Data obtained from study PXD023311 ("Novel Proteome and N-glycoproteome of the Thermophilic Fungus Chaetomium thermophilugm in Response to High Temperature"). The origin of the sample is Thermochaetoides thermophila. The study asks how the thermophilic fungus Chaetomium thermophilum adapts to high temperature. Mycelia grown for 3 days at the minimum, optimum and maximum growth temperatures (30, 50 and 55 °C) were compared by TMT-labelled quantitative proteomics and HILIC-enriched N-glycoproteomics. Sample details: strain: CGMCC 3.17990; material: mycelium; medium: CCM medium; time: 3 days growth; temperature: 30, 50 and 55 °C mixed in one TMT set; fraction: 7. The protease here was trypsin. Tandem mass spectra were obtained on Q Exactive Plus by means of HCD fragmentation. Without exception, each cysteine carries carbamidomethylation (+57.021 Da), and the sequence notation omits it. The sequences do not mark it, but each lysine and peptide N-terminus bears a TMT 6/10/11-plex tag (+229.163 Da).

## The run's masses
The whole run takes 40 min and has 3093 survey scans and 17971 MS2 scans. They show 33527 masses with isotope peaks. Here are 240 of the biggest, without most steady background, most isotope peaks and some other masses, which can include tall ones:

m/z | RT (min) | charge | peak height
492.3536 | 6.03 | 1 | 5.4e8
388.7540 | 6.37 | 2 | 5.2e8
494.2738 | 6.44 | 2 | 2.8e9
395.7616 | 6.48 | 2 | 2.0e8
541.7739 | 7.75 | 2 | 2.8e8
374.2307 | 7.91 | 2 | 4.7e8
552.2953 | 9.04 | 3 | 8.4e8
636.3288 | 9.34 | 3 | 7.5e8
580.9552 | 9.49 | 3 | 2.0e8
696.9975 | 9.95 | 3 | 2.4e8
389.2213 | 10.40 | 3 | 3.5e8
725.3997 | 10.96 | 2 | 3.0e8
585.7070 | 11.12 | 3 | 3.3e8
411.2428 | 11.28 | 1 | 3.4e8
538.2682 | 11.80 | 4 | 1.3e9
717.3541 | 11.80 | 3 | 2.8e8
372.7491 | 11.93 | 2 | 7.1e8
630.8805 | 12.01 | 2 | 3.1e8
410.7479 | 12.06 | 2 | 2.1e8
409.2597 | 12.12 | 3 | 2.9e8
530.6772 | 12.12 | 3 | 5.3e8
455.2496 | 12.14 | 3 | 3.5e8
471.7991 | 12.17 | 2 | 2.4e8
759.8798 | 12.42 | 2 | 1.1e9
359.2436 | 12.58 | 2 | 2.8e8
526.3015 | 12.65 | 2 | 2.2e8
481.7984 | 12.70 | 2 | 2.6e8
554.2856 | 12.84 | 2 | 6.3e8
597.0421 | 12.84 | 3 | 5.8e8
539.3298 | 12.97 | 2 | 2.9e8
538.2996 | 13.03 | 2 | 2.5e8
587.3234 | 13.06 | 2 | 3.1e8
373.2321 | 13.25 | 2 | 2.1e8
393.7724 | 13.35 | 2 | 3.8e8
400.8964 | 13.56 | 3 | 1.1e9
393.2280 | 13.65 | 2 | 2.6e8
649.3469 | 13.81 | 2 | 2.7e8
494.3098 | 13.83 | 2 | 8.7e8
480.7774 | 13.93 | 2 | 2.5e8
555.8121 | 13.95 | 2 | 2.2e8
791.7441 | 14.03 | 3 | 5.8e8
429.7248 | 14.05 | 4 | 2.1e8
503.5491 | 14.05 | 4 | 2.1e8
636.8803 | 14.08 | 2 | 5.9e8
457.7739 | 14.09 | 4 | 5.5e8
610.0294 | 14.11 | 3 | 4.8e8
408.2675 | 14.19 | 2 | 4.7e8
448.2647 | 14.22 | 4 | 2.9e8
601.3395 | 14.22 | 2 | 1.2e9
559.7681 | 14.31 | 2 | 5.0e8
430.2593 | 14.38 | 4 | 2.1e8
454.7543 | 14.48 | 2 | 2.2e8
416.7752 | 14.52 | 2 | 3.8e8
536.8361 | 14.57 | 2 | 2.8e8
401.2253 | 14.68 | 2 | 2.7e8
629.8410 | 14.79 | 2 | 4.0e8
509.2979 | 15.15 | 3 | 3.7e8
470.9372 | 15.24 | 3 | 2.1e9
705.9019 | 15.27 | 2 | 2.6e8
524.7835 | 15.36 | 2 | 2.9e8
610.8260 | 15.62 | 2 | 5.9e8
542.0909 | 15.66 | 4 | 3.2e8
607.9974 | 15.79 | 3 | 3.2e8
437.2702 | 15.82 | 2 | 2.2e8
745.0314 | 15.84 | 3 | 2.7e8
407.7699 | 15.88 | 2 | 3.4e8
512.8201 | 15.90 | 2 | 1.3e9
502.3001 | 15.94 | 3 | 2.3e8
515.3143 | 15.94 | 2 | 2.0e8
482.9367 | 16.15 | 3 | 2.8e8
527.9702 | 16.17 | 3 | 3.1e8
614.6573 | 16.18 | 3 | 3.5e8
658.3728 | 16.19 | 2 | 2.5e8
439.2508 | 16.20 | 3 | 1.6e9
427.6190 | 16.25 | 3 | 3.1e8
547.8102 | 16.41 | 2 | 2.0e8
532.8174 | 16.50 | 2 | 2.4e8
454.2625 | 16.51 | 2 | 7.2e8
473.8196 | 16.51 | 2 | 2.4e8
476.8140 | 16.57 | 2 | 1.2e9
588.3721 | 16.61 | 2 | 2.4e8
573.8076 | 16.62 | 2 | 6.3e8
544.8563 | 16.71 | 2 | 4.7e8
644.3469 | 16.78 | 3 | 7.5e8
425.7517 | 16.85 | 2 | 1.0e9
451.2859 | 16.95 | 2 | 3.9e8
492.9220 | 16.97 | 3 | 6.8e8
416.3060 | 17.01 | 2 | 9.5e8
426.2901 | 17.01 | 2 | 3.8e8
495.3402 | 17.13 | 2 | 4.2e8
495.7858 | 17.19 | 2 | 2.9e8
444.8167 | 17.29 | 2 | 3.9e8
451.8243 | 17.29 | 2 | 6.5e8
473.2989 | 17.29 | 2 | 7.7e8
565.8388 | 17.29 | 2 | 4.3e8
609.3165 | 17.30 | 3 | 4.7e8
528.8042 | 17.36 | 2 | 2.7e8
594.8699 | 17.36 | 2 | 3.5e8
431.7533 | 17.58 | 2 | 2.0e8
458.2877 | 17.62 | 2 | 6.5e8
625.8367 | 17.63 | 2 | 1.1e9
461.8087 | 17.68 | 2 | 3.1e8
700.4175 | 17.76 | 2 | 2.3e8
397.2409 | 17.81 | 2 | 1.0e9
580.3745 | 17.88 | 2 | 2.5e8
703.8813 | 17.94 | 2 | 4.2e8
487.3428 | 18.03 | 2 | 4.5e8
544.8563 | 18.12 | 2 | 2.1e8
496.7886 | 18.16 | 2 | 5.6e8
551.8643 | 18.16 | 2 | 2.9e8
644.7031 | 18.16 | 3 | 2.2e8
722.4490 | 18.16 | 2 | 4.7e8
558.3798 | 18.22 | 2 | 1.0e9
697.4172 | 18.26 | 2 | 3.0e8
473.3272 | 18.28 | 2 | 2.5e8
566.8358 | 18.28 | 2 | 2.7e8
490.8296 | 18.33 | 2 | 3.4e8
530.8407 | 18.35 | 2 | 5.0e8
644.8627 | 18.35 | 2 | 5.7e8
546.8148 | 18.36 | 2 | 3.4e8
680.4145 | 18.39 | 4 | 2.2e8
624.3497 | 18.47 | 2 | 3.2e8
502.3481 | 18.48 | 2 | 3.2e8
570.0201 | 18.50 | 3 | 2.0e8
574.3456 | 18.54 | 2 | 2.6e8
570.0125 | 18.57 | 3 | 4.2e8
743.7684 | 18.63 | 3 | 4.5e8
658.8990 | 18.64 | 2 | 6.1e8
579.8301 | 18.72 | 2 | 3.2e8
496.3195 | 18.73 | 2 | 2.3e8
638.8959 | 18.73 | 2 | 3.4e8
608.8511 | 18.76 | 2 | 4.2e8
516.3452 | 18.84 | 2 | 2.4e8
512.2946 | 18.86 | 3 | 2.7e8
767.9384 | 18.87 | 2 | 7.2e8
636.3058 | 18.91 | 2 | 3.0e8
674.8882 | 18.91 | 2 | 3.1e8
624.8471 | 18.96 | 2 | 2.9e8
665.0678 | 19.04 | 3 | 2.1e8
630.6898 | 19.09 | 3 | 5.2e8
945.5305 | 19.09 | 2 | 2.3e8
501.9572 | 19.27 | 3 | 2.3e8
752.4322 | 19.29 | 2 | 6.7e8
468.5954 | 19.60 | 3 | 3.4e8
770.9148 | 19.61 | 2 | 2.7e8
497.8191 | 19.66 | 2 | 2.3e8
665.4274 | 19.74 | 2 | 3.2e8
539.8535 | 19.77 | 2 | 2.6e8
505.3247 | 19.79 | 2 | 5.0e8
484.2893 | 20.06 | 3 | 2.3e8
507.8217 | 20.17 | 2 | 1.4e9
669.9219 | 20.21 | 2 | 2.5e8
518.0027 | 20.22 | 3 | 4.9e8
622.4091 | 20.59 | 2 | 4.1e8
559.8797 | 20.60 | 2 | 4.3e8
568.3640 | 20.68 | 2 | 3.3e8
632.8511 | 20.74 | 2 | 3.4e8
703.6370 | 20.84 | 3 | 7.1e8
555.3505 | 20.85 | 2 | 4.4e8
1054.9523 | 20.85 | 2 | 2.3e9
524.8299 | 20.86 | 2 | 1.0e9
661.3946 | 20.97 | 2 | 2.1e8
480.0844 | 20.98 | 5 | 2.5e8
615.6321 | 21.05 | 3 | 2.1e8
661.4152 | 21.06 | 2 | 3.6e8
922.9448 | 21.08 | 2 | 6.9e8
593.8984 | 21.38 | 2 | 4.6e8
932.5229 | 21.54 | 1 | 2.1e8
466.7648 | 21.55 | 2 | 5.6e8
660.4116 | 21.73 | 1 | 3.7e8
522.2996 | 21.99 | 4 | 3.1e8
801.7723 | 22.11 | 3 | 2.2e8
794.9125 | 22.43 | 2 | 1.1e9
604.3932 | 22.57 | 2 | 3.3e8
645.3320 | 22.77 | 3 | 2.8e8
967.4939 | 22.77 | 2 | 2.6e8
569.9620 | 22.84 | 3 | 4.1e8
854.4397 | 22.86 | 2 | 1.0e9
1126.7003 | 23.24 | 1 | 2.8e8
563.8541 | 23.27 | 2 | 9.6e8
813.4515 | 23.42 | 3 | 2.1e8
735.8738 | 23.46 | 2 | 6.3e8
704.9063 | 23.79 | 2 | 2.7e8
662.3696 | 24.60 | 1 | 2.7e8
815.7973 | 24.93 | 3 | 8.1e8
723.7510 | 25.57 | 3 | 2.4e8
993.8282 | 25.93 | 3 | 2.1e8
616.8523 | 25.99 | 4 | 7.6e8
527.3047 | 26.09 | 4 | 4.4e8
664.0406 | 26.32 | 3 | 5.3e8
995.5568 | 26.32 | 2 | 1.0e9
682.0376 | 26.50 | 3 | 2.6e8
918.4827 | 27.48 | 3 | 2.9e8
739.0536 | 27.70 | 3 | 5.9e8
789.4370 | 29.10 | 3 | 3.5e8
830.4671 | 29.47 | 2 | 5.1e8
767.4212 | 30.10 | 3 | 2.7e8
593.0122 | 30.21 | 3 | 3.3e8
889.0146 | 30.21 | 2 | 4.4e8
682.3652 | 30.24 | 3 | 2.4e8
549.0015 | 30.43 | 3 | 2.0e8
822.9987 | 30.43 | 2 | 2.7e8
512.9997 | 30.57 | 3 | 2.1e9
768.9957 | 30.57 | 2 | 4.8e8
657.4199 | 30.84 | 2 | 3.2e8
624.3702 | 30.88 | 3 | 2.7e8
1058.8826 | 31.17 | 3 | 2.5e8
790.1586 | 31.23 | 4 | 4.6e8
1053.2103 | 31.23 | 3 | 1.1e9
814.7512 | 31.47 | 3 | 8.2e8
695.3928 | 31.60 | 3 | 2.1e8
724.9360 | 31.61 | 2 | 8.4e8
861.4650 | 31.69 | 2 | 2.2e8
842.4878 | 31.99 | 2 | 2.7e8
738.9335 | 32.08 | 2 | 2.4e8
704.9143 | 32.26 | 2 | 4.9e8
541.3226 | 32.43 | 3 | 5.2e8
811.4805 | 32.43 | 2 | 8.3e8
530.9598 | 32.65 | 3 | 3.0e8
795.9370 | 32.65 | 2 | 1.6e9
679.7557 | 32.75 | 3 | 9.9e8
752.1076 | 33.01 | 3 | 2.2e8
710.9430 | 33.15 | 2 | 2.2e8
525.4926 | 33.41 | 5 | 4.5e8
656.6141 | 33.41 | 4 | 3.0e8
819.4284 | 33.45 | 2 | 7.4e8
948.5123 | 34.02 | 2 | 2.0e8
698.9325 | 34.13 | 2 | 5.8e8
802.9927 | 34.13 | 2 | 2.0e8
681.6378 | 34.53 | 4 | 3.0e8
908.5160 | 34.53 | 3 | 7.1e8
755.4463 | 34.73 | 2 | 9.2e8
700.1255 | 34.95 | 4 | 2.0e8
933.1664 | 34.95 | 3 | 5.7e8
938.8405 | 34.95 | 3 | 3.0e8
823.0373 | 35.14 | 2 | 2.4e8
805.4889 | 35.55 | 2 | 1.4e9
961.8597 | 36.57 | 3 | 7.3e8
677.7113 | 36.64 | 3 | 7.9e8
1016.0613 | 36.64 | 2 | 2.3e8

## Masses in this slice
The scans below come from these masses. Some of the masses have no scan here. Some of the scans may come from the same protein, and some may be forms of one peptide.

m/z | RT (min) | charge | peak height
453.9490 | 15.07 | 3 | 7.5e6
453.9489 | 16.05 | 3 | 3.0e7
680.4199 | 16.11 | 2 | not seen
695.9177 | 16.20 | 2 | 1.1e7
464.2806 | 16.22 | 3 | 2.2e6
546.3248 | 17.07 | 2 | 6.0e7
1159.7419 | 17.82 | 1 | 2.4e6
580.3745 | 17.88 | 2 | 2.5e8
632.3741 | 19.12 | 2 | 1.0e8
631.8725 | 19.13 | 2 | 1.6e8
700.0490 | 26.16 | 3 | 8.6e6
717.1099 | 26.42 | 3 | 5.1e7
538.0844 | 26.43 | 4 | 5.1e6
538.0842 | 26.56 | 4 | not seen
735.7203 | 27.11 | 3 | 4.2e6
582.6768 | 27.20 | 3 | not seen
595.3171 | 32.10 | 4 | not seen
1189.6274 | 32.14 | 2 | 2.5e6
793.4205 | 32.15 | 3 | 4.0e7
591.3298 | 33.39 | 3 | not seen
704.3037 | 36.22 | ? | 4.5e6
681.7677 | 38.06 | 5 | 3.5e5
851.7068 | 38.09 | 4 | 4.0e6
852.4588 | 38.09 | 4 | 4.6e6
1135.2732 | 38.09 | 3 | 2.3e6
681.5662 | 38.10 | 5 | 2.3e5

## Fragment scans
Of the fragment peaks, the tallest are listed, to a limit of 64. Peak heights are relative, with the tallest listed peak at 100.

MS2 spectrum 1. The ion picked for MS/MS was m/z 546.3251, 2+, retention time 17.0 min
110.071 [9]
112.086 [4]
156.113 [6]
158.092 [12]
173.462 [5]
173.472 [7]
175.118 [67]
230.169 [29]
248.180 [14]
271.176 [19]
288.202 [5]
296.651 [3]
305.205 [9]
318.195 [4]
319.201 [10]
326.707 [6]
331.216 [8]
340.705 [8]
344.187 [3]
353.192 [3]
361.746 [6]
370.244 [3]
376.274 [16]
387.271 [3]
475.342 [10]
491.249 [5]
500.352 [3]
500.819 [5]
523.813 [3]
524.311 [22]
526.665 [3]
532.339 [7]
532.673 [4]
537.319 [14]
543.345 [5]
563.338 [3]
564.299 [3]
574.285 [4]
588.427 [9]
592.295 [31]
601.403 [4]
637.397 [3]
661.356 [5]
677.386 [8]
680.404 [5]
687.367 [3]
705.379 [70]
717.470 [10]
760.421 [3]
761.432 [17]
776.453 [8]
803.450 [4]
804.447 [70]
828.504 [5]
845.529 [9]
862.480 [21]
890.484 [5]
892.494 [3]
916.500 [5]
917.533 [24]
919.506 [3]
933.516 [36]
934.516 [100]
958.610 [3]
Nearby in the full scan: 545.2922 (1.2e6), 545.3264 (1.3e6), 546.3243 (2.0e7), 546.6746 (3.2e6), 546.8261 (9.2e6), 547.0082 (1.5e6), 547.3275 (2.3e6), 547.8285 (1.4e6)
What each peak is:
175.118	y1 +R
288.202	y2 +L
387.271	y3 +V
500.352	y4 +L
601.403	y5 +T
761.432	y6 +C
331.216	b1 +T
491.249	b2 +C
592.295	b3 +T
705.379	b4 +L
804.447	b5 +V
917.533	b6 +L
158.092	y1-NH3
271.176	y2-NH3
370.244	y3-NH3
574.285	b3-H2O
687.367	b4-H2O
564.299	a3
677.386	a4
776.453	a5
537.319	precursor-H2O++
112.086	imm R-NH3
230.169	tag ion
Best match: TCTLVLR (prob. 0.99)
Source protein: T-complex protein 1 subunit eta (CTHT_0018870, G0S2X8, Chaetomium thermophilum)

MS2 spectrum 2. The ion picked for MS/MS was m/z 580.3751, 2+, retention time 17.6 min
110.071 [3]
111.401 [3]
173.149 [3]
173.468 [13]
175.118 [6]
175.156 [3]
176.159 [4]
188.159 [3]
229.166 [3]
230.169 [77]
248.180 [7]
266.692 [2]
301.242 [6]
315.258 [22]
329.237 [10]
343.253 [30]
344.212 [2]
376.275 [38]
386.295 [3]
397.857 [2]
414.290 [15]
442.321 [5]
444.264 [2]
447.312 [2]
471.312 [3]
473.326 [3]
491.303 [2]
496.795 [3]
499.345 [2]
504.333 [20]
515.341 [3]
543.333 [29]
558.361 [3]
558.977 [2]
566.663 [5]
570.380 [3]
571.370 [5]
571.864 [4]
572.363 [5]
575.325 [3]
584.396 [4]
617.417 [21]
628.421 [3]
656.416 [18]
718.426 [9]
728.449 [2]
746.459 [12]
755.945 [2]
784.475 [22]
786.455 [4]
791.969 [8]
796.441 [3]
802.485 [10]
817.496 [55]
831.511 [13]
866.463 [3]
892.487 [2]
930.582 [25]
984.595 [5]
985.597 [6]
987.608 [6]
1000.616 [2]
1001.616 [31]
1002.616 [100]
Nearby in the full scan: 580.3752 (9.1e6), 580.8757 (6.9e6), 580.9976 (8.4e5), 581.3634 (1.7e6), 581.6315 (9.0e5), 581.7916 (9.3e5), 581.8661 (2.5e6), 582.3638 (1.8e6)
What each peak is:
376.275	y1 +K
491.303	y2 +D
718.426	y5 +GAV
831.511	y6 +I
329.237	b1 +V
442.321	b2 +I
499.345	b3 +G
570.380	b4 +A
784.475	b6 +VD
572.363	y3-H2O
301.242	a1
571.370	precursor-H2O++
571.864	precursor-NH3++
230.169	tag ion
Best match: VIGAVDK (prob. 0.99)
Source protein: tRNA (adenine(58)-N(1))-methyltransferase catalytic subunit TRM61 (CTHT_0064980, G0SG44, Chaetomium thermophilum)

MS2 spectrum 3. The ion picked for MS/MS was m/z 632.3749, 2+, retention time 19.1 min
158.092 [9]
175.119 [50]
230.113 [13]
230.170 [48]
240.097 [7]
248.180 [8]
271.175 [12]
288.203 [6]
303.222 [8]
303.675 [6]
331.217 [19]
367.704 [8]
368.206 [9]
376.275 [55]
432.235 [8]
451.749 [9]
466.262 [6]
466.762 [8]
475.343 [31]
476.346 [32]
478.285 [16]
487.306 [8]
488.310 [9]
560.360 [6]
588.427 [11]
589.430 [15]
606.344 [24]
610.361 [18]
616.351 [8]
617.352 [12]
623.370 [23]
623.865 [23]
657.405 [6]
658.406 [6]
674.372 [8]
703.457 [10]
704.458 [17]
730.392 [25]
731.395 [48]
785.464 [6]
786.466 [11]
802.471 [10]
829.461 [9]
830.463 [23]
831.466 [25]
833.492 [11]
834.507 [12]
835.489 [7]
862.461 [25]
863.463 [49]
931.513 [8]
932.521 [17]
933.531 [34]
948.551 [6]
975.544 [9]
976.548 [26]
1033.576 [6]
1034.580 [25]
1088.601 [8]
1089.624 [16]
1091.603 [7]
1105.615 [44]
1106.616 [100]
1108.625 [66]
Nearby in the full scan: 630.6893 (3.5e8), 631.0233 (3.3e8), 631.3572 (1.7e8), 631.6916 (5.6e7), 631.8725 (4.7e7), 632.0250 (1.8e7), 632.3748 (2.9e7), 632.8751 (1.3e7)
What each peak is:
175.119	y1 +R
288.203	y2 +L
657.405	y5 +QQI
785.464	y6 +Q
932.521	y7 +F
331.217	b1 +T
478.285	b2 +F
606.344	b3 +Q
862.461	b5 +QQ
975.544	b6 +I
158.092	y1-NH3
271.175	y2-NH3
303.222	a1
230.170	tag ion
658.406	y5 isotope
786.466	y6 isotope
863.463	b5 isotope
933.531	y7 isotope
976.548	b6 isotope
Best match: TFQQQILR via the M+1 peak (prob. 0.99)
Source protein: Ras-like protein (CTHT_0039070, G0S3W0, Chaetomium thermophilum)

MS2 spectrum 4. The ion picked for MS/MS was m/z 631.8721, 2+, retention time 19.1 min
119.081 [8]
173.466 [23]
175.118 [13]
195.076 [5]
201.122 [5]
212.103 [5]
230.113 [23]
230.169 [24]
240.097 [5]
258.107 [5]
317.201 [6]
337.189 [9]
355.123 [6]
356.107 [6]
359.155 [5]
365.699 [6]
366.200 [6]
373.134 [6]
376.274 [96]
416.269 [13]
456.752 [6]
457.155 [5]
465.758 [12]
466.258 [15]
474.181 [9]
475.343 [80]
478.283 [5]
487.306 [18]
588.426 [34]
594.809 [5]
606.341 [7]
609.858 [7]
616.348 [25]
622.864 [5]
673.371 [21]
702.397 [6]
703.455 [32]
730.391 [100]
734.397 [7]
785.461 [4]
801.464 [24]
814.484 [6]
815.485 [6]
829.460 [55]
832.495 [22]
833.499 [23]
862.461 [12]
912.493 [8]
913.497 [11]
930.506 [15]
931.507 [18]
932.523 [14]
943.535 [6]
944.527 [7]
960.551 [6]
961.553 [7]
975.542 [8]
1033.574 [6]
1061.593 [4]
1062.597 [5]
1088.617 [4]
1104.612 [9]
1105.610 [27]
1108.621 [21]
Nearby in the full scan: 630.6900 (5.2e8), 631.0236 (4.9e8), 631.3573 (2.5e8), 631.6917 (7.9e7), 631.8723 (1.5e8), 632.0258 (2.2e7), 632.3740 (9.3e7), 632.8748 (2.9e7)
What each peak is:
175.118	y1 +R
785.461	y6
932.523	y7 +F
478.283	b2 +TF
606.341	b3 +Q
734.397	b4 +Q
862.461	b5 +Q
975.542	b6 +I
1088.617	b7 +L
622.864	precursor-H2O++
230.169	tag ion
Best match: TFQQQILR (prob. 0.90)
Source protein: Ras-like protein (CTHT_0039070, G0S3W0, Chaetomium thermophilum)
Probable second peptide in the scan: SVAEGGVTQEDLVK (3+, m/z 630.69): y1 376.274, b2 416.269, y2 475.343, b3 487.306, y3 588.426, b4 616.348, b5 673.371, y4 703.455, b6 730.391, b7 829.460, y5 832.495, b8 930.506, y6 960.551, y7 1061.593

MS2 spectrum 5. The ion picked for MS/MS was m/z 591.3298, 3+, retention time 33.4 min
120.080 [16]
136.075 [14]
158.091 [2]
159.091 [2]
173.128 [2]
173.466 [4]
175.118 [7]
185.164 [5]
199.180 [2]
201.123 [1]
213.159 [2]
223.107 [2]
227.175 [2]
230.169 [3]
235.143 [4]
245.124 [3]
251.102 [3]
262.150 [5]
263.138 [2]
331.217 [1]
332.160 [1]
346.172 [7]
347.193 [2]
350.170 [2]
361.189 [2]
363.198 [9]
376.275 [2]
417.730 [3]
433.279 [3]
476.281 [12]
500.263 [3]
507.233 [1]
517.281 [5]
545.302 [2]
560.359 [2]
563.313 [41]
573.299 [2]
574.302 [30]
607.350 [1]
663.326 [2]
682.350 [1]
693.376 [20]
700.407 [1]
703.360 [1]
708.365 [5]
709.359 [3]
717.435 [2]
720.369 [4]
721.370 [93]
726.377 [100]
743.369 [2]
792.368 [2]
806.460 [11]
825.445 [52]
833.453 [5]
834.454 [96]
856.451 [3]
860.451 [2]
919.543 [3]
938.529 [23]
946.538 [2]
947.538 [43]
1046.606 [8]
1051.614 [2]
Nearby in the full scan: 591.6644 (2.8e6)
What each peak is:
175.118	y1 +R
262.150	y2 +S
363.198	y3 +T
476.281	y4 +I
563.313	y5 +S
726.377	y6 +Y
825.445	y7 +V
938.529	y8 +L
1051.614	y9 +L
331.217	b1 +T
517.281	b3 +GE
574.302	b4 +G
721.370	b5 +F
834.454	b6 +L
947.538	b7 +L
1046.606	b8 +V
158.091	y1-NH3
245.124	y2-NH3
346.172	y3-NH3
545.302	y5-H2O
708.365	y6-H2O
703.360	b5-H2O
693.376	a5
806.460	a6
919.543	a7
173.128	internal SI-CO
185.164	internal LV-CO
199.180	internal LL-CO
201.123	internal SI
213.159	internal LV
223.107	internal YS-CO
227.175	internal LL
235.143	internal VY-CO
251.102	internal YS
263.138	internal VY
332.160	internal VYS-H2O
350.170	internal VYS
120.080	imm F
136.075	imm Y
230.169	tag ion
Best match: TGEGFLLVYSITSR (prob. 0.99)
Source protein: Ras-like protein (CTHT_0039070, G0S3W0, Chaetomium thermophilum)

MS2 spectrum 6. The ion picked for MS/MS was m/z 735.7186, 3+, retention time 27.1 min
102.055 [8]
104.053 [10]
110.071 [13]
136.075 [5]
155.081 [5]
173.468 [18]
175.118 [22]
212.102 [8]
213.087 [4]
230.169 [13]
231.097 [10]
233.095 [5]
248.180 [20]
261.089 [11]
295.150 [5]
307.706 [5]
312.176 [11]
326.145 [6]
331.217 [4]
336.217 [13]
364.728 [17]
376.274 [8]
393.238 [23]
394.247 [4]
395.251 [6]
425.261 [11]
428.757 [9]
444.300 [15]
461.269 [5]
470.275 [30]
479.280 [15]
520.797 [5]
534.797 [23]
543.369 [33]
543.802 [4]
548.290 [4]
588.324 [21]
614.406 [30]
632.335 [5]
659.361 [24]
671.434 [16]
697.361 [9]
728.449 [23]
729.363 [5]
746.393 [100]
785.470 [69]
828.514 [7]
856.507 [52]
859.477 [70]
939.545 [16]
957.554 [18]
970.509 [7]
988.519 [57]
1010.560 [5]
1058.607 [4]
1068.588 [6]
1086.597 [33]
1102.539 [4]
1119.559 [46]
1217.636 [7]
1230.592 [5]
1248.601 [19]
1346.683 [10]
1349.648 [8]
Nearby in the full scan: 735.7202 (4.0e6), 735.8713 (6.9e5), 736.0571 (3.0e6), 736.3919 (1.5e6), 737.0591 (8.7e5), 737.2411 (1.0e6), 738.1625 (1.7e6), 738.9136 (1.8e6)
What each peak is:
175.118	y1 +R
312.176	y2 +H
425.261	y3 +L
588.324	y4 +Y
659.361	y5 +A
746.393	y6 +S
859.477	y7 +I
988.519	y8 +E
1119.559	y9 +M
1248.601	y10 +E
1349.648	y11 +T
331.217	b1 +T
444.300	b2 +I
543.369	b3 +V
614.406	b4 +A
728.449	b6 +GG
785.470	b7 +G
856.507	b8 +A
957.554	b9 +T
1086.597	b10 +E
1217.636	b11 +M
1346.683	b12 +E
295.150	y2-NH3
729.363	y6-NH3
970.509	y8-H2O
1102.539	y9-NH3
1230.592	y10-H2O
939.545	b9-H2O
1068.588	b10-H2O
828.514	a8
1058.607	a10
213.087	internal TE-H2O
231.097	internal TE
233.095	internal EM-CO
261.089	internal EM
102.055	imm E
104.053	imm M
110.071	imm H
136.075	imm Y
230.169	tag ion
Best match: TIVAGGGATEMEISAYLHR (prob. 0.99)
Source protein: T-complex protein 1 subunit eta (CTHT_0018870, G0S2X8, Chaetomium thermophilum)

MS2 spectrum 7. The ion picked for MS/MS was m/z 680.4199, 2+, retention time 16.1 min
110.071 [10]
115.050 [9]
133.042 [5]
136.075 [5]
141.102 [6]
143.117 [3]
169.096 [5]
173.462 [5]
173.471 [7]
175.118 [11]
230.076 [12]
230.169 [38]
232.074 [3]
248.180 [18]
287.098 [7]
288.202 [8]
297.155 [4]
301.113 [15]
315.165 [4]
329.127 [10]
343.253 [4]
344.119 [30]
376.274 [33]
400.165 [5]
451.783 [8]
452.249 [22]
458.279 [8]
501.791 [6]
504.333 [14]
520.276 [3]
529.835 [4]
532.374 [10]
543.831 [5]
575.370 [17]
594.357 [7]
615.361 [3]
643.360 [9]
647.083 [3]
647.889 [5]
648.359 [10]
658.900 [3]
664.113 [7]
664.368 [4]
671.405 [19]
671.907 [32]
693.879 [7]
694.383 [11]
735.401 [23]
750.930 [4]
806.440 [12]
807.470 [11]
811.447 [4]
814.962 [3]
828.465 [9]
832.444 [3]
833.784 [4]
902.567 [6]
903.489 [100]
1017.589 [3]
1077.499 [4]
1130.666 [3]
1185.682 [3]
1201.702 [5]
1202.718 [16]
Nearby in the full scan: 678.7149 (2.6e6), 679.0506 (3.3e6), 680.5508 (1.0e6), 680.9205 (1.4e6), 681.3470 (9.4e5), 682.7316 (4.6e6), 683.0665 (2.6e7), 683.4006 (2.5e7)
What each peak is:
376.274	y1 +K
532.374	y2 +R
902.567	y6
451.783	y6++
1017.589	y7 +D
343.253	b1 +L
458.279	b2 +D
828.465	b6
671.907	precursor-NH3++
230.169	tag ion
Best match: LDLAADRK (prob. 0.85)
Source protein: Ras-like protein (CTHT_0039070, G0S3W0, Chaetomium thermophilum)

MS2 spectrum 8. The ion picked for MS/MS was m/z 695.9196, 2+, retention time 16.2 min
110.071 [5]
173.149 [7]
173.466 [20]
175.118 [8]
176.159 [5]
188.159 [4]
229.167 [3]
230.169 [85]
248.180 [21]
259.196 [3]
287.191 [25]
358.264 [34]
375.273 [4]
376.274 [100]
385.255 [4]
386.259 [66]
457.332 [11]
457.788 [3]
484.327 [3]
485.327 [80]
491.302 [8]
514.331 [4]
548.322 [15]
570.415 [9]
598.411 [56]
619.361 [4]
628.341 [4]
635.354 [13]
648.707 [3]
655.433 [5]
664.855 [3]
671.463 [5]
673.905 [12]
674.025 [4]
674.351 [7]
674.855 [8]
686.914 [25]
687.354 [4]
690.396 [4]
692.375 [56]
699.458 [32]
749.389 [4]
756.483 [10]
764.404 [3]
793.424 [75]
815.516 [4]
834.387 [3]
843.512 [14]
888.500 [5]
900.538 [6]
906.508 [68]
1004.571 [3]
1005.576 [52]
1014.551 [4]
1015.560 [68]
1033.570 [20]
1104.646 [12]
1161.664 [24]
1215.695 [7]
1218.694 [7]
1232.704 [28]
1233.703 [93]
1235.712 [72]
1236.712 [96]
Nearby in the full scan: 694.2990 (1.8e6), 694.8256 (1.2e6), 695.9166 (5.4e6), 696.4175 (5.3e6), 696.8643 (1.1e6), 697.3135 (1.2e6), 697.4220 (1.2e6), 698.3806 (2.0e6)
What each peak is:
376.274	y1 +K
491.302	y2 +D
548.322	y3 +G
635.354	y4 +S
692.375	y5 +G
793.424	y6 +T
906.508	y7 +L
1005.576	y8 +V
1104.646	y9 +V
287.191	b1 +G
386.259	b2 +V
485.327	b3 +V
598.411	b4 +L
699.458	b5 +T
756.483	b6 +G
843.512	b7 +S
900.538	b8 +G
1015.560	b9 +D
888.500	y7-H2O
259.196	a1
358.264	a2
457.332	a3
570.415	a4
671.463	a5
815.516	a7
686.914	precursor-H2O++
230.169	tag ion
Best match: GVVLTGSGDK (prob. 0.99)
Source protein: U3 small nucleolar RNA-associated protein 13 C-terminal domain-containing protein (CTHT_0065530, G0SG95, Chaetomium thermophilum)

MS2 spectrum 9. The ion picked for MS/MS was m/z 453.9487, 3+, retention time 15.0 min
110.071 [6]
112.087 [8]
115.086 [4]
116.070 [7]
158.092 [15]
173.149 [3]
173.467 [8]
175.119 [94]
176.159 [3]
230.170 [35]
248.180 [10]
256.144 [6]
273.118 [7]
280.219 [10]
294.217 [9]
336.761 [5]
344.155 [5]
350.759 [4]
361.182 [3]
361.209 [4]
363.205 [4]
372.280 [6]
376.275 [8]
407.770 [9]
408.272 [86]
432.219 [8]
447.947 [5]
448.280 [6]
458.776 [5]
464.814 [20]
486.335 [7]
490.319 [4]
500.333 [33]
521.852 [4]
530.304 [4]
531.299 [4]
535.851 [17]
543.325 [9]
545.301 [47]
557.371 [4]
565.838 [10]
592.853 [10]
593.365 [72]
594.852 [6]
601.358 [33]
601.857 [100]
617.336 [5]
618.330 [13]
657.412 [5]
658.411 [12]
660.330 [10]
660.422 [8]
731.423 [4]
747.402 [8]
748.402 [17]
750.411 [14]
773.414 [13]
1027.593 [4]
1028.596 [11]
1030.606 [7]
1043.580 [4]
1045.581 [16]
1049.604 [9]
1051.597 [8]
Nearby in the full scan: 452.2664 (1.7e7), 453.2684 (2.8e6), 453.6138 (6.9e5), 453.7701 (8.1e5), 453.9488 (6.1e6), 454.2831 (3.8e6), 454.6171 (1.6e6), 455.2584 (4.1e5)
What each peak is:
175.119	y1 +R
361.182	y3 +AD
432.219	y4 +A
545.301	y5 +L
660.330	y6 +D
773.414	y7 +L
294.217	b1++ +K
350.759	b2++ +L
408.272	b3++ +D
464.814	b4++ +L
500.333	b5++ +A
535.851	b6++ +A
593.365	b7++ +D
158.092	y1-NH3
273.118	y2-NH3
344.155	y3-NH3
447.947	precursor-H2O+++
112.087	imm R-NH3
230.170	tag ion
448.280	precursor-H2O+++ isotope
Best match: KLDLAADR (prob. 0.99)
Source protein: Ras-like protein (CTHT_0039070, G0S3W0, Chaetomium thermophilum)

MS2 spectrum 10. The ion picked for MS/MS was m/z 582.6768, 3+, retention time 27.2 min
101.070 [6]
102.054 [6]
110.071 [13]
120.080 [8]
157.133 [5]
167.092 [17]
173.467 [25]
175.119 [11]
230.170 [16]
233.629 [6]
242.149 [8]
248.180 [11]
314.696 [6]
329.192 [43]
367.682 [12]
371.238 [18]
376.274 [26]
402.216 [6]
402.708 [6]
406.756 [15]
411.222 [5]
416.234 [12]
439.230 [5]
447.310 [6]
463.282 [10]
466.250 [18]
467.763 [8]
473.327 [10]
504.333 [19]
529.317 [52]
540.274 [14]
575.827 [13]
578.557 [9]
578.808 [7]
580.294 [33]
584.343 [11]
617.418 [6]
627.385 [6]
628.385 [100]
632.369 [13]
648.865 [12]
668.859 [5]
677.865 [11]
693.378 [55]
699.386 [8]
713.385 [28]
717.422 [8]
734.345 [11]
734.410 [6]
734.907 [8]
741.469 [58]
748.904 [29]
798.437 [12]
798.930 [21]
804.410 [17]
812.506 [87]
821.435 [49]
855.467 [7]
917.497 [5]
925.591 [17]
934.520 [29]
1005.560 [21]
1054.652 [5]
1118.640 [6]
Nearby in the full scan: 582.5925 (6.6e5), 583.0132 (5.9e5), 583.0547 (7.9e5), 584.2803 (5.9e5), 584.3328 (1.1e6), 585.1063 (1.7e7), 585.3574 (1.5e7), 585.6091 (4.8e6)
What each peak is:
175.119	y1 +R
329.192	y3 +PG
466.250	y4 +H
233.629	y4++
580.294	y5 +N
693.378	y6 +L
821.435	y7 +Q
411.222	y7++
934.520	y8 +L
467.763	y8++
1005.560	y9 +A
1118.640	y10 +L
416.234	b2 +DA
529.317	b3 +I
628.385	b4 +V
741.469	b5 +L
812.506	b6 +A
925.591	b7 +L
804.410	y7-NH3
402.708	y7-NH3++
917.497	y8-NH3
242.149	internal LQ
101.070	imm Q
110.071	imm H
230.170	tag ion
Best match: DAIVLALQLNHPGR (prob. 0.99)
Source protein: U3 small nucleolar RNA-associated protein 13 C-terminal domain-containing protein (CTHT_0065530, G0SG95, Chaetomium thermophilum)

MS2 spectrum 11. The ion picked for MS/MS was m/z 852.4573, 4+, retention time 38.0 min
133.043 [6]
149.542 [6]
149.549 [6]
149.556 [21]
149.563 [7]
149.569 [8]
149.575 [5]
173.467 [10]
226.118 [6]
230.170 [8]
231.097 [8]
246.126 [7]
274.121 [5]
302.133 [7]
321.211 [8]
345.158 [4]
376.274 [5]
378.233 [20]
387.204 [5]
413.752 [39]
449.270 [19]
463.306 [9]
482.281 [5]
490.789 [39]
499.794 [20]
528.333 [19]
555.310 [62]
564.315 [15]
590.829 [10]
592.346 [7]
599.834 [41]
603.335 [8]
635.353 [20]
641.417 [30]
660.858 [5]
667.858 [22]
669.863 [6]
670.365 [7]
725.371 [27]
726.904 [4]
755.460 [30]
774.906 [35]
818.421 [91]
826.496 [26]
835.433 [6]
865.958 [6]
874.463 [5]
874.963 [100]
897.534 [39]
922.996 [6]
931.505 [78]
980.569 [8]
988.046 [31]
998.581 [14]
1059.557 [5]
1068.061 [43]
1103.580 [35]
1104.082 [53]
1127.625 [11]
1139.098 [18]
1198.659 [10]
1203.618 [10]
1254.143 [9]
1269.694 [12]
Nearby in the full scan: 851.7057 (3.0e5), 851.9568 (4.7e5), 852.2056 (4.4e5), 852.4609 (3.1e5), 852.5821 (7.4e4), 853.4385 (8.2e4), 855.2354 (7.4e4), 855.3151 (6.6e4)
What each peak is:
376.274	y1 +K
463.306	y2 +S
592.346	y3 +E
835.433	y5 +NE
603.335	y8++ +TIR
667.858	y9++ +E
725.371	y10++ +D
774.906	y11++ +V
818.421	y12++ +S
874.963	y13++ +L
931.505	y14++ +I
988.046	y15++ +L
1068.061	y16++ +C
1103.580	y17++ +A
1139.098	y18++ +A
1203.618	y19++ +E
1254.143	y20++ +T
528.333	b3 +INA
641.417	b4 +I
755.460	b5 +N
826.496	b6 +A
897.534	b7 +A
998.581	b8 +T
1127.625	b9 +E
1198.659	b10 +A
1269.694	b11 +A
865.958	y13-H2O++
922.996	y14-NH3++
1059.557	y16-NH3++
980.569	b8-H2O
231.097	internal TE
246.126	internal CL-CO
274.121	internal CL
302.133	internal ATE
345.158	internal ACL
387.204	internal CLI
133.043	imm C(cam)
230.170	tag ion
1104.082	y17++ isotope
Best match: INAINAATEAACLILSVDETIRNEESK via the M+3 peak (prob. 0.99)
Source protein: T-complex protein 1 subunit eta (CTHT_0018870, G0S2X8, Chaetomium thermophilum)

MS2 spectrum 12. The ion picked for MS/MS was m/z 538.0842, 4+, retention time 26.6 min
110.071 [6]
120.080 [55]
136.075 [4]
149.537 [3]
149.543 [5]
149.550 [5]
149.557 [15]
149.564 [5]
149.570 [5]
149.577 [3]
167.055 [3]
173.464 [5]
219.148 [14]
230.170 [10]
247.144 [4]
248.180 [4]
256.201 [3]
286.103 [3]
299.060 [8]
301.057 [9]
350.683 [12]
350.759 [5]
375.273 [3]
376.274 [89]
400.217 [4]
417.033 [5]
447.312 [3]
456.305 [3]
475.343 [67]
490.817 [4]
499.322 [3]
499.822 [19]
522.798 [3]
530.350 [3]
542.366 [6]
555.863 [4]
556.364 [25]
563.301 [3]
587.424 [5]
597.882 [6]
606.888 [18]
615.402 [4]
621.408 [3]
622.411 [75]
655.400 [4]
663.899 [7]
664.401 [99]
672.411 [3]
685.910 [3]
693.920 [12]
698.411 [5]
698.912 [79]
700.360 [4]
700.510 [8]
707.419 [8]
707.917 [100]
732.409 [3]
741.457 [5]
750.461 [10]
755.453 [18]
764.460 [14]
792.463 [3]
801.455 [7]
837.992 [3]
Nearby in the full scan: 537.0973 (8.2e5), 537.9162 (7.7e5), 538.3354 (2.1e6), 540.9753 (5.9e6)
What each peak is:
376.274	y1 +K
475.343	y2 +V
622.411	y3 +F
587.424	b1 +K
700.510	b2 +I
350.759	b2++
456.305	b5++ +PGG
499.822	b6++ +S
556.364	b7++ +L
606.888	b8++ +T
664.401	b9++ +D
707.917	b10++ +S
764.460	b11++ +I
837.992	b12++ +F
490.817	b6-H2O++
597.882	b8-H2O++
655.400	b9-H2O++
698.912	b10-H2O++
755.453	b11-H2O++
219.148	internal FV-CO
247.144	internal FV
120.080	imm F
230.170	tag ion
Best match: KIPGGSLTDSIFVK (prob. 0.99)
Source protein: T-complex protein 1 subunit eta (CTHT_0018870, G0S2X8, Chaetomium thermophilum)

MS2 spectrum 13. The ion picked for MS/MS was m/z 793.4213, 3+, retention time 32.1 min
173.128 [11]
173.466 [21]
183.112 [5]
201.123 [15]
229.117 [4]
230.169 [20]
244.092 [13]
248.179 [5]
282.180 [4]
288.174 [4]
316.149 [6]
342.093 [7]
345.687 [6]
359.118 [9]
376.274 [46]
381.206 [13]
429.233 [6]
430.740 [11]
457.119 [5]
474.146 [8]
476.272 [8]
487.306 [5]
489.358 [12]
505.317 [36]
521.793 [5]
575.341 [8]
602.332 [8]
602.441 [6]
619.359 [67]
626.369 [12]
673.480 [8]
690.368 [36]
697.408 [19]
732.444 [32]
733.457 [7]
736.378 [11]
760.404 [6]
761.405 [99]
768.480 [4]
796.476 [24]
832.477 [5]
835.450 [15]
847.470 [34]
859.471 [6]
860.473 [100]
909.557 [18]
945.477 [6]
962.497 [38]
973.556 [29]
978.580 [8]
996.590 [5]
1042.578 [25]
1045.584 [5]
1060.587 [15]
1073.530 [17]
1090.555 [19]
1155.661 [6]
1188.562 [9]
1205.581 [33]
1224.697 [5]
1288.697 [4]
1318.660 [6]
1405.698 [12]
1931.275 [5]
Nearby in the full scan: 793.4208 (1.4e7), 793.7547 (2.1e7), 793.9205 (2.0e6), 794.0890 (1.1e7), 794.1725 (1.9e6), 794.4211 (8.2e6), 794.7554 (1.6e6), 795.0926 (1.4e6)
What each peak is:
376.274	y1 +K
505.317	y2 +E
619.359	y3 +N
732.444	y4 +L
847.470	y5 +D
962.497	y6 +D
1090.555	y7 +Q
1205.581	y8 +D
1318.660	y9 +L
1405.698	y10 +S
476.272	b2 +M[Oxidation]V
575.341	b3 +V
690.368	b4 +D
761.405	b5 +A
860.473	b6 +V
973.556	b7 +L
1060.587	b8 +S
1288.697	b10 +LD
487.306	y2-H2O
602.332	y3-NH3
945.477	y6-NH3
1073.530	y7-NH3
1188.562	y8-NH3
626.369	b4-CH4SO
697.408	b5-CH4SO
796.476	b6-CH4SO
909.557	b7-CH4SO
996.590	b8-CH4SO
1042.578	b8-H2O
1155.661	b9-H2O
1224.697	b10-CH4SO
832.477	a6
173.128	internal LS-CO
183.112	internal LS-H2O
201.123	internal LS
229.117	internal LD
244.092	internal DQ
316.149	internal SLD
359.118	internal DQD
429.233	internal LSLD
474.146	internal DQDD
230.169	tag ion
Best match: M[Oxidation]VVDAVLSLDQDDLNEK (prob. 0.99)
Source protein: T-complex protein 1 subunit eta (CTHT_0018870, G0S2X8, Chaetomium thermophilum)

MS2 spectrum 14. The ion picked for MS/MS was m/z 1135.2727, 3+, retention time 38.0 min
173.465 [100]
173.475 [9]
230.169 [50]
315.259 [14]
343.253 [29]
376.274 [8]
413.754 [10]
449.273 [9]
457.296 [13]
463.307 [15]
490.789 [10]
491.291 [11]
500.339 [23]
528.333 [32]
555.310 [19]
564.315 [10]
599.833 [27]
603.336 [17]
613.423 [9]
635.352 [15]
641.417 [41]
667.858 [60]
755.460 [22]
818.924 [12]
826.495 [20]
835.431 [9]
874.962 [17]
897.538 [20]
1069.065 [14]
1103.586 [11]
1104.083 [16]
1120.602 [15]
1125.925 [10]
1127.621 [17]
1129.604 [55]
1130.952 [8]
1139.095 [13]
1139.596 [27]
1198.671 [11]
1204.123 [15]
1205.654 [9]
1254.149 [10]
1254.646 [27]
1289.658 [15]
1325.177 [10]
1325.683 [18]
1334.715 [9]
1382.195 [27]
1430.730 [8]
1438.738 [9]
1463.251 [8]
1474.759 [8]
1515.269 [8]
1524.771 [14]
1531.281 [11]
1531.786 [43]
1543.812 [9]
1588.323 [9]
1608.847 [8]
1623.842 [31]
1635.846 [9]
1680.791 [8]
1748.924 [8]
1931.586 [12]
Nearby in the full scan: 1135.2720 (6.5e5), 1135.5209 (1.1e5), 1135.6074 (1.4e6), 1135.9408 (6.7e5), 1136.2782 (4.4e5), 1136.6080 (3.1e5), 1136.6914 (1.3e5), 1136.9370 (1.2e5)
What each peak is:
376.274	y1 +K
463.307	y2 +S
835.431	y5 +NEE
1205.654	y8 +TIR
603.336	y8++
1334.715	y9 +E
667.858	y9++
1635.846	y12 +SVD
1748.924	y13 +L
874.962	y13++
1103.586	y17++
1139.095	y18++ +A
1254.149	y20++ +TE
1289.658	y21++ +A
1325.177	y22++ +A
1382.195	y23++ +N
1438.738	y24++ +I
1531.281	y26++ +NA
343.253	b1 +I
457.296	b2 +N
528.333	b3 +A
641.417	b4 +I
755.460	b5 +N
826.495	b6 +A
897.538	b7 +A
1127.621	b9 +TE
1198.671	b10 +A
1531.786	y11-NH3
315.259	a1
500.339	a3
613.423	a4
1129.604	precursor-NH3+++
230.169	tag ion
1104.083	y17++ isotope
1139.596	y18++ isotope
1254.646	y20++ isotope
1325.683	y22++ isotope
Best match: INAINAATEAACLILSVDETIRNEESK (prob. 0.99)
Source protein: T-complex protein 1 subunit eta (CTHT_0018870, G0S2X8, Chaetomium thermophilum)

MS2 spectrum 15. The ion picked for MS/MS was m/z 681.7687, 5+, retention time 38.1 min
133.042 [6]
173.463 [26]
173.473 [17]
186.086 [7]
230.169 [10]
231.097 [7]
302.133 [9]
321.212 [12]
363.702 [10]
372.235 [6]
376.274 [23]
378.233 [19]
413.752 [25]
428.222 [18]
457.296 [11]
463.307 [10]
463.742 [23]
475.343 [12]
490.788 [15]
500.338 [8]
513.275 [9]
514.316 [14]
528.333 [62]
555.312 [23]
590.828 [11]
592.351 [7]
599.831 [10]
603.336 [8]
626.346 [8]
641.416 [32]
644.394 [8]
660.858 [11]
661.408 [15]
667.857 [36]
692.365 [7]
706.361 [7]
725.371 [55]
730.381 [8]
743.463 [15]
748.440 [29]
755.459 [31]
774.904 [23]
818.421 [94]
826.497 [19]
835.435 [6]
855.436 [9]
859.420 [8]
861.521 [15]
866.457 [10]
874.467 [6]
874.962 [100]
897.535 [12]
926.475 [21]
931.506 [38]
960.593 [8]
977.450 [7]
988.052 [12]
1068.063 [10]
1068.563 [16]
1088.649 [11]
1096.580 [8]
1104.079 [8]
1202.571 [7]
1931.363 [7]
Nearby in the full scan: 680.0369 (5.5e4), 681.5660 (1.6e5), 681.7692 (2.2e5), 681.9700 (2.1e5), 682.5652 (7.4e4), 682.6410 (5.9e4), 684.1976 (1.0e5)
What each peak is:
376.274	y1 +K
463.307	y2 +S
592.351	y3 +E
835.435	y5 +NE
603.336	y8++ +TIR
667.857	y9++ +E
725.371	y10++ +D
774.904	y11++ +V
818.421	y12++ +S
874.962	y13++ +L
931.506	y14++ +I
988.052	y15++ +L
1068.063	y16++ +C
457.296	b2 +IN
528.333	b3 +A
641.416	b4 +I
755.459	b5 +N
826.497	b6 +A
897.535	b7 +A
866.457	y13-NH3++
500.338	a3
186.086	internal NA
231.097	internal TE
302.133	internal ATE
513.275	internal IRNE
133.042	imm C(cam)
230.169	tag ion
1068.563	y16++ isotope
Best match: INAINAATEAACLILSVDETIRNEESK via the M+1 peak (prob. 0.99)
Source protein: T-complex protein 1 subunit eta (CTHT_0018870, G0S2X8, Chaetomium thermophilum)

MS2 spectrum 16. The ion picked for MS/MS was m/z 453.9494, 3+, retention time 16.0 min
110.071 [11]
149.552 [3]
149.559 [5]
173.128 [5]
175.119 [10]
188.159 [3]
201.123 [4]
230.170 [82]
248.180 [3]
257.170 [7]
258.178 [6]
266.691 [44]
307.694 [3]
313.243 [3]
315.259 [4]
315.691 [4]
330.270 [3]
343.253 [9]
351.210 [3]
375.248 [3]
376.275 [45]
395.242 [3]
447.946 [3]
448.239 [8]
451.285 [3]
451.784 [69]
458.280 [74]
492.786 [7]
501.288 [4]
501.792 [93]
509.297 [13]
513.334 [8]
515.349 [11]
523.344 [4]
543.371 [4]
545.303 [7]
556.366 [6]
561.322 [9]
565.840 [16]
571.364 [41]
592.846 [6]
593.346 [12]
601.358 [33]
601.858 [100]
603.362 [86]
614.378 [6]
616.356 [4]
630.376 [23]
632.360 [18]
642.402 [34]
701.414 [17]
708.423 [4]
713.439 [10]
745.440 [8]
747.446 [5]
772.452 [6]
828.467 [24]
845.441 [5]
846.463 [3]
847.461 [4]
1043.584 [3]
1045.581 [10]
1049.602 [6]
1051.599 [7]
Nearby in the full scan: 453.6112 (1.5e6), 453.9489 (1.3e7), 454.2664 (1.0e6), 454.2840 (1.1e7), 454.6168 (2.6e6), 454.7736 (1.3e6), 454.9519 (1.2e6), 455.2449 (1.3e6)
Same neutral mass as scan 7, at another charge and at about the same time. The peaks in common include that scan's b1, b2, b6, y1 and y6++.
What each peak is:
376.275	y1 +K
266.691	y2++ +R
395.242	y5++ +AAD
451.784	y6++ +L
509.297	y7++ +D
343.253	b1 +L
458.280	b2 +D
571.364	b3 +L
642.402	b4 +A
713.439	b5 +A
828.467	b6 +D
492.786	b7++ +R
515.349	y2-NH3
258.178	y2-NH3++
630.376	y3-NH3
315.691	y3-NH3++
701.414	y4-NH3
351.210	y4-NH3++
772.452	y5-NH3
315.259	a1
543.371	a3
447.946	precursor-H2O+++
230.170	tag ion
Best match: LDLAADRK (prob. 0.99)
Source protein: Ras-like protein (CTHT_0039070, G0S3W0, Chaetomium thermophilum)

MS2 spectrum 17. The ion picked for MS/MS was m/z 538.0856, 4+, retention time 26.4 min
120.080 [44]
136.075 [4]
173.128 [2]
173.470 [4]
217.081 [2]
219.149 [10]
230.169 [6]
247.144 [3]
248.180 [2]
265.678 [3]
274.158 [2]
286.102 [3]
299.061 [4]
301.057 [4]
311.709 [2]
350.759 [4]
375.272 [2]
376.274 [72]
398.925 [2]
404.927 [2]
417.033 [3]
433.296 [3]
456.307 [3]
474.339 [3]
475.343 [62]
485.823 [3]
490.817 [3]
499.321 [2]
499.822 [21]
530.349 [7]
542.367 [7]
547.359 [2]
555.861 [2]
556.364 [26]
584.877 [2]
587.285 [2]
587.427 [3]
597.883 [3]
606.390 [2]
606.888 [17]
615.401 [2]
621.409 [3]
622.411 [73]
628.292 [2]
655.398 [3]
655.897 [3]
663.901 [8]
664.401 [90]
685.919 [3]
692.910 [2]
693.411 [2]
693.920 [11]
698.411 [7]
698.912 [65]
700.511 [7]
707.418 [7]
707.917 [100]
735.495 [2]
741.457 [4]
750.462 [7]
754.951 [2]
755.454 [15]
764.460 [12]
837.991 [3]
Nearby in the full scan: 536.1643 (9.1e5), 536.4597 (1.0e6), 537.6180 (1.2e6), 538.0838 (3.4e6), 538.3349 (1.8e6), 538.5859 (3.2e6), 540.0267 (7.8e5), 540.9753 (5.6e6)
Same precursor as scan 12 and at about the same time. Shared peaks include that scan's b8++, b9++, b10++, b11++, b12++, y1, y2 and y3.
What each peak is:
376.274	y1 +K
475.343	y2 +V
622.411	y3 +F
311.709	y3++
735.495	y4 +I
587.427	b1 +K
700.511	b2 +I
350.759	b2++
456.307	b5++ +PGG
499.822	b6++ +S
556.364	b7++ +L
606.888	b8++ +T
664.401	b9++ +D
707.917	b10++ +S
764.460	b11++ +I
837.991	b12++ +F
490.817	b6-H2O++
547.359	b7-H2O++
597.883	b8-H2O++
655.398	b9-H2O++
698.912	b10-H2O++
755.454	b11-H2O++
217.081	internal TD
219.149	internal FV-CO
247.144	internal FV
120.080	imm F
230.169	tag ion
655.897	b9-H2O++ isotope
Best match: KIPGGSLTDSIFVK (prob. 0.99)
Source protein: T-complex protein 1 subunit eta (CTHT_0018870, G0S2X8, Chaetomium thermophilum)

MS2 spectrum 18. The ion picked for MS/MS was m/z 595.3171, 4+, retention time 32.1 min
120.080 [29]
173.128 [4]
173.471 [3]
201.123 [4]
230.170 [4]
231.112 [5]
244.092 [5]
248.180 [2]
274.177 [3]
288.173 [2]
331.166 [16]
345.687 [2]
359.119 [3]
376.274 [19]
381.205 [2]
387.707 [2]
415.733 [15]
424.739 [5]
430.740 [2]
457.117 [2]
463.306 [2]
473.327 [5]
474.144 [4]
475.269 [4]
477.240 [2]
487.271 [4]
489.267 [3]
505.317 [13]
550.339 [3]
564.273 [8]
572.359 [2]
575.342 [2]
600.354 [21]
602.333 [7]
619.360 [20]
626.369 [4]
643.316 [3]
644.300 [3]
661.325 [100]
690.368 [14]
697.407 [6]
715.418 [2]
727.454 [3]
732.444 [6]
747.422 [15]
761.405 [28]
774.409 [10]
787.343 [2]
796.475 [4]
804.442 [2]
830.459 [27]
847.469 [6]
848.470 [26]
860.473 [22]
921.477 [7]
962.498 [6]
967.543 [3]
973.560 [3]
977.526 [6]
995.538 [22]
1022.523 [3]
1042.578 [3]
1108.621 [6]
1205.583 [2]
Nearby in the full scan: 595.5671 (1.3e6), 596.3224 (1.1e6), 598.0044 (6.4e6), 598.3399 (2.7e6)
The same neutral mass as scan 13, in a different charge state and at about the same time. Shared peaks include scan 13's b7, y1, y2, y3, y4, y5, y6 and y8.
What each peak is:
376.274	y1 +K
505.317	y2 +E
619.360	y3 +N
732.444	y4 +L
847.469	y5 +D
962.498	y6 +D
1205.583	y8 +DQ
575.342	b3 +M[Oxidation]VV
690.368	b4 +D
761.405	b5 +A
860.473	b6 +V
973.560	b7 +L
602.333	y3-NH3
715.418	y4-NH3
626.369	b4-CH4SO
697.407	b5-CH4SO
796.475	b6-CH4SO
1042.578	b8-H2O
359.119	internal DQD
474.144	internal DQDD
230.170	tag ion
Best match: M[Oxidation]VVDAVLSLDQDDLNEK (prob. 0.99)
Source protein: T-complex protein 1 subunit eta (CTHT_0018870, G0S2X8, Chaetomium thermophilum)

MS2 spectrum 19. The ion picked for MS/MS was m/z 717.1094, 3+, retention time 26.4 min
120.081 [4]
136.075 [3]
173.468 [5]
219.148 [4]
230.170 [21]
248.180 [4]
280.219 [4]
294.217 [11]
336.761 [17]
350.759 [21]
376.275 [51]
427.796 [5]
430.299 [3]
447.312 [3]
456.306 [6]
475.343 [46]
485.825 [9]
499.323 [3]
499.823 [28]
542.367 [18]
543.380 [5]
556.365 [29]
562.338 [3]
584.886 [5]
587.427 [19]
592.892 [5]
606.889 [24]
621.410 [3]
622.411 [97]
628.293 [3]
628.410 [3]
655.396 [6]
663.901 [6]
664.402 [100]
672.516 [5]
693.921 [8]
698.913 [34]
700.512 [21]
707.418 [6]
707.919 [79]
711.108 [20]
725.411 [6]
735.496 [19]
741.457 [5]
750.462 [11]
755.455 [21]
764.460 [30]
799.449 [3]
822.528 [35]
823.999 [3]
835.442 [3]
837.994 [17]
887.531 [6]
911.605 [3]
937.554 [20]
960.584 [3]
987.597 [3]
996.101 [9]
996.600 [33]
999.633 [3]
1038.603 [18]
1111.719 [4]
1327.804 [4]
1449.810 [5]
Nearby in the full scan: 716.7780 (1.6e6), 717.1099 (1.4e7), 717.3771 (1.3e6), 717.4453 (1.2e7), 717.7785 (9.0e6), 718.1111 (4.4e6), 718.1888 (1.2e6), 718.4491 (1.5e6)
Same neutral mass as scan 12, in a different charge state and at about the same time. The peaks in common include scan 12's b8++, b9++, b10++, b11++, b12++, y1, y2 and y3.
What each peak is:
376.275	y1 +K
475.343	y2 +V
622.411	y3 +F
735.496	y4 +I
822.528	y5 +S
937.554	y6 +D
1038.603	y7 +T
1449.810	y12
725.411	y12++
587.427	b1 +K
294.217	b1++
700.512	b2 +I
350.759	b2++
427.796	b4++ +PG
911.605	b5 +G
456.306	b5++
499.823	b6++ +S
1111.719	b7 +L
556.365	b7++
606.889	b8++ +T
1327.804	b9 +D
664.402	b9++
707.919	b10++ +S
764.460	b11++ +I
837.994	b12++ +F
887.531	b13++ +V
655.396	b9-H2O++
698.913	b10-H2O++
755.455	b11-H2O++
672.516	a2
711.108	precursor-H2O+++
120.081	imm F
230.170	tag ion
Best match: KIPGGSLTDSIFVK (prob. 0.99)
Source protein: T-complex protein 1 subunit eta (CTHT_0018870, G0S2X8, Chaetomium thermophilum)

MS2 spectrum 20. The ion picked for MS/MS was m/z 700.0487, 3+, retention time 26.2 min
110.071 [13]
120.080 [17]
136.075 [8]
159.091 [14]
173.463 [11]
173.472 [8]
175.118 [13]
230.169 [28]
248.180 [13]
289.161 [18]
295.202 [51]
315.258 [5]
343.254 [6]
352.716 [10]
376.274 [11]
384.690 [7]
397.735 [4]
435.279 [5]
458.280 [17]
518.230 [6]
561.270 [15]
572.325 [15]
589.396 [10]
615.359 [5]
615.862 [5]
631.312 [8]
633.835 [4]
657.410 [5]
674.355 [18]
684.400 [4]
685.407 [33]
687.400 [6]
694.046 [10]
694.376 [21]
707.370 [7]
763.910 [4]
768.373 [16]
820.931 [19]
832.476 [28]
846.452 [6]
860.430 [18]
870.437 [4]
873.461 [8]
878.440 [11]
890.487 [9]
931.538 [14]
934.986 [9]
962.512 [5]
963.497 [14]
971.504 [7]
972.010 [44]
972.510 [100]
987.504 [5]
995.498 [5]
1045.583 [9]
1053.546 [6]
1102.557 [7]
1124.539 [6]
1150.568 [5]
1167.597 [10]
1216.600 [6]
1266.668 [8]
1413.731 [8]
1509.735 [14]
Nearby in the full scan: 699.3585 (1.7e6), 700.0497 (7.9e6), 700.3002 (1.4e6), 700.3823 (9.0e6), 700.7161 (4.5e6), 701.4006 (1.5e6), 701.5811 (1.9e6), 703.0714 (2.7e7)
What each peak is:
175.118	y1 +R
589.396	y3 +GK
295.202	y3++
352.716	y4++ +D
890.487	y6 +GE
1053.546	y7 +Y
1167.597	y8 +N
1266.668	y9 +V
633.835	y9++
1413.731	y10 +F
707.370	y10++
763.910	y11++ +I
820.931	y12++ +N
878.440	y13++ +D
343.254	b1 +L
458.280	b2 +D
572.325	b3 +N
685.407	b4 +I
832.476	b5 +F
931.538	b6 +V
1045.583	b7 +N
1509.735	b11
962.512	b13++ +GK
687.400	y4-NH3
873.461	y6-NH3
1150.568	y8-NH3
315.258	a1
657.410	a4
694.046	precursor-H2O+++
694.376	precursor-NH3+++
120.080	imm F
136.075	imm Y
230.169	tag ion
Best match: LDNIFVNYGEDGKR (prob. 0.99)
Source protein: non-specific serine/threonine protein kinase (CTHT_0070000, G0SHH1, Chaetomium thermophilum)

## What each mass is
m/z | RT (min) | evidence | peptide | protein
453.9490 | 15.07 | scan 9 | KLDLAADR | Ras-like protein (G0S3W0)
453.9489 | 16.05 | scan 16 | LDLAADRK | Ras-like protein (G0S3W0)
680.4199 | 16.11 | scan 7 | LDLAADRK | Ras-like protein (G0S3W0)
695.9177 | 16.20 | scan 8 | GVVLTGSGDK | U3 small nucleolar RNA-associated protein 13 C-terminal domain-containing protein (G0SG95)
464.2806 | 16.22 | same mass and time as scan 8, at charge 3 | GVVLTGSGDK | U3 small nucleolar RNA-associated protein 13 C-terminal domain-containing protein (G0SG95)
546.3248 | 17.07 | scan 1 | TCTLVLR | T-complex protein 1 subunit eta (G0S2X8)
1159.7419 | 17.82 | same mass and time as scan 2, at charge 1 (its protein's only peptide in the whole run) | VIGAVDK | tRNA (adenine(58)-N(1))-methyltransferase catalytic subunit TRM61 (G0SG44) (rests on one peptide)
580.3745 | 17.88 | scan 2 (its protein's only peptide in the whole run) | VIGAVDK | tRNA (adenine(58)-N(1))-methyltransferase catalytic subunit TRM61 (G0SG44) (rests on one peptide)
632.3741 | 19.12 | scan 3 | TFQQQILR via the M+1 peak | Ras-like protein (G0S3W0)
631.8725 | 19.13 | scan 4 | TFQQQILR | Ras-like protein (G0S3W0)
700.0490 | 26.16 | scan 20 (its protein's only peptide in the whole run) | LDNIFVNYGEDGKR | non-specific serine/threonine protein kinase (G0SHH1) (rests on one peptide)
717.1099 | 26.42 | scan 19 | KIPGGSLTDSIFVK | T-complex protein 1 subunit eta (G0S2X8)
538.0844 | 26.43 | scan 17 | KIPGGSLTDSIFVK | T-complex protein 1 subunit eta (G0S2X8)
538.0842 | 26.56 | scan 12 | KIPGGSLTDSIFVK | T-complex protein 1 subunit eta (G0S2X8)
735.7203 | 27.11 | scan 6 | TIVAGGGATEMEISAYLHR | T-complex protein 1 subunit eta (G0S2X8)
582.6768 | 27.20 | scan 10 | DAIVLALQLNHPGR | U3 small nucleolar RNA-associated protein 13 C-terminal domain-containing protein (G0SG95)
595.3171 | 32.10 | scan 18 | M[Oxidation]VVDAVLSLDQDDLNEK | T-complex protein 1 subunit eta (G0S2X8)
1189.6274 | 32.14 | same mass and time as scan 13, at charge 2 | M[Oxidation]VVDAVLSLDQDDLNEK | T-complex protein 1 subunit eta (G0S2X8)
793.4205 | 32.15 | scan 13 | M[Oxidation]VVDAVLSLDQDDLNEK | T-complex protein 1 subunit eta (G0S2X8)
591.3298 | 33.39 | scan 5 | TGEGFLLVYSITSR | Ras-like protein (G0S3W0)
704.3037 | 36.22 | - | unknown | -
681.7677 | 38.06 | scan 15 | INAINAATEAACLILSVDETIRNEESK via the M+1 peak | T-complex protein 1 subunit eta (G0S2X8)
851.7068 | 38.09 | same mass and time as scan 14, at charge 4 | INAINAATEAACLILSVDETIRNEESK | T-complex protein 1 subunit eta (G0S2X8)
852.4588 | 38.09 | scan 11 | INAINAATEAACLILSVDETIRNEESK via the M+3 peak | T-complex protein 1 subunit eta (G0S2X8)
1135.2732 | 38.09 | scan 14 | INAINAATEAACLILSVDETIRNEESK | T-complex protein 1 subunit eta (G0S2X8)
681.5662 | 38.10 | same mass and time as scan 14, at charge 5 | INAINAATEAACLILSVDETIRNEESK | T-complex protein 1 subunit eta (G0S2X8)

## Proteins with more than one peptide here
- Scans 1, 6, 11, 12, 13, 14, 15, 17, 18 and 19: 5 peptides of T-complex protein 1 subunit eta (CTHT_0018870, G0S2X8, Chaetomium thermophilum). These scans cover residues 200-216, 222-235, 392-398, 427-445 and 524-550 of its 575 residues.
- Scans 3, 4, 5, 7, 9 and 16: 4 peptides of Ras-like protein (CTHT_0039070, G0S3W0, Chaetomium thermophilum). These scans cover residues 79-92, 100-107 and 122-130 of its 214 residues.
- Scans 8 and 10: 2 peptides of U3 small nucleolar RNA-associated protein 13 C-terminal domain-containing protein (CTHT_0065530, G0SG95, Chaetomium thermophilum). These scans cover residues 613-622 and 756-769 of its 912 residues.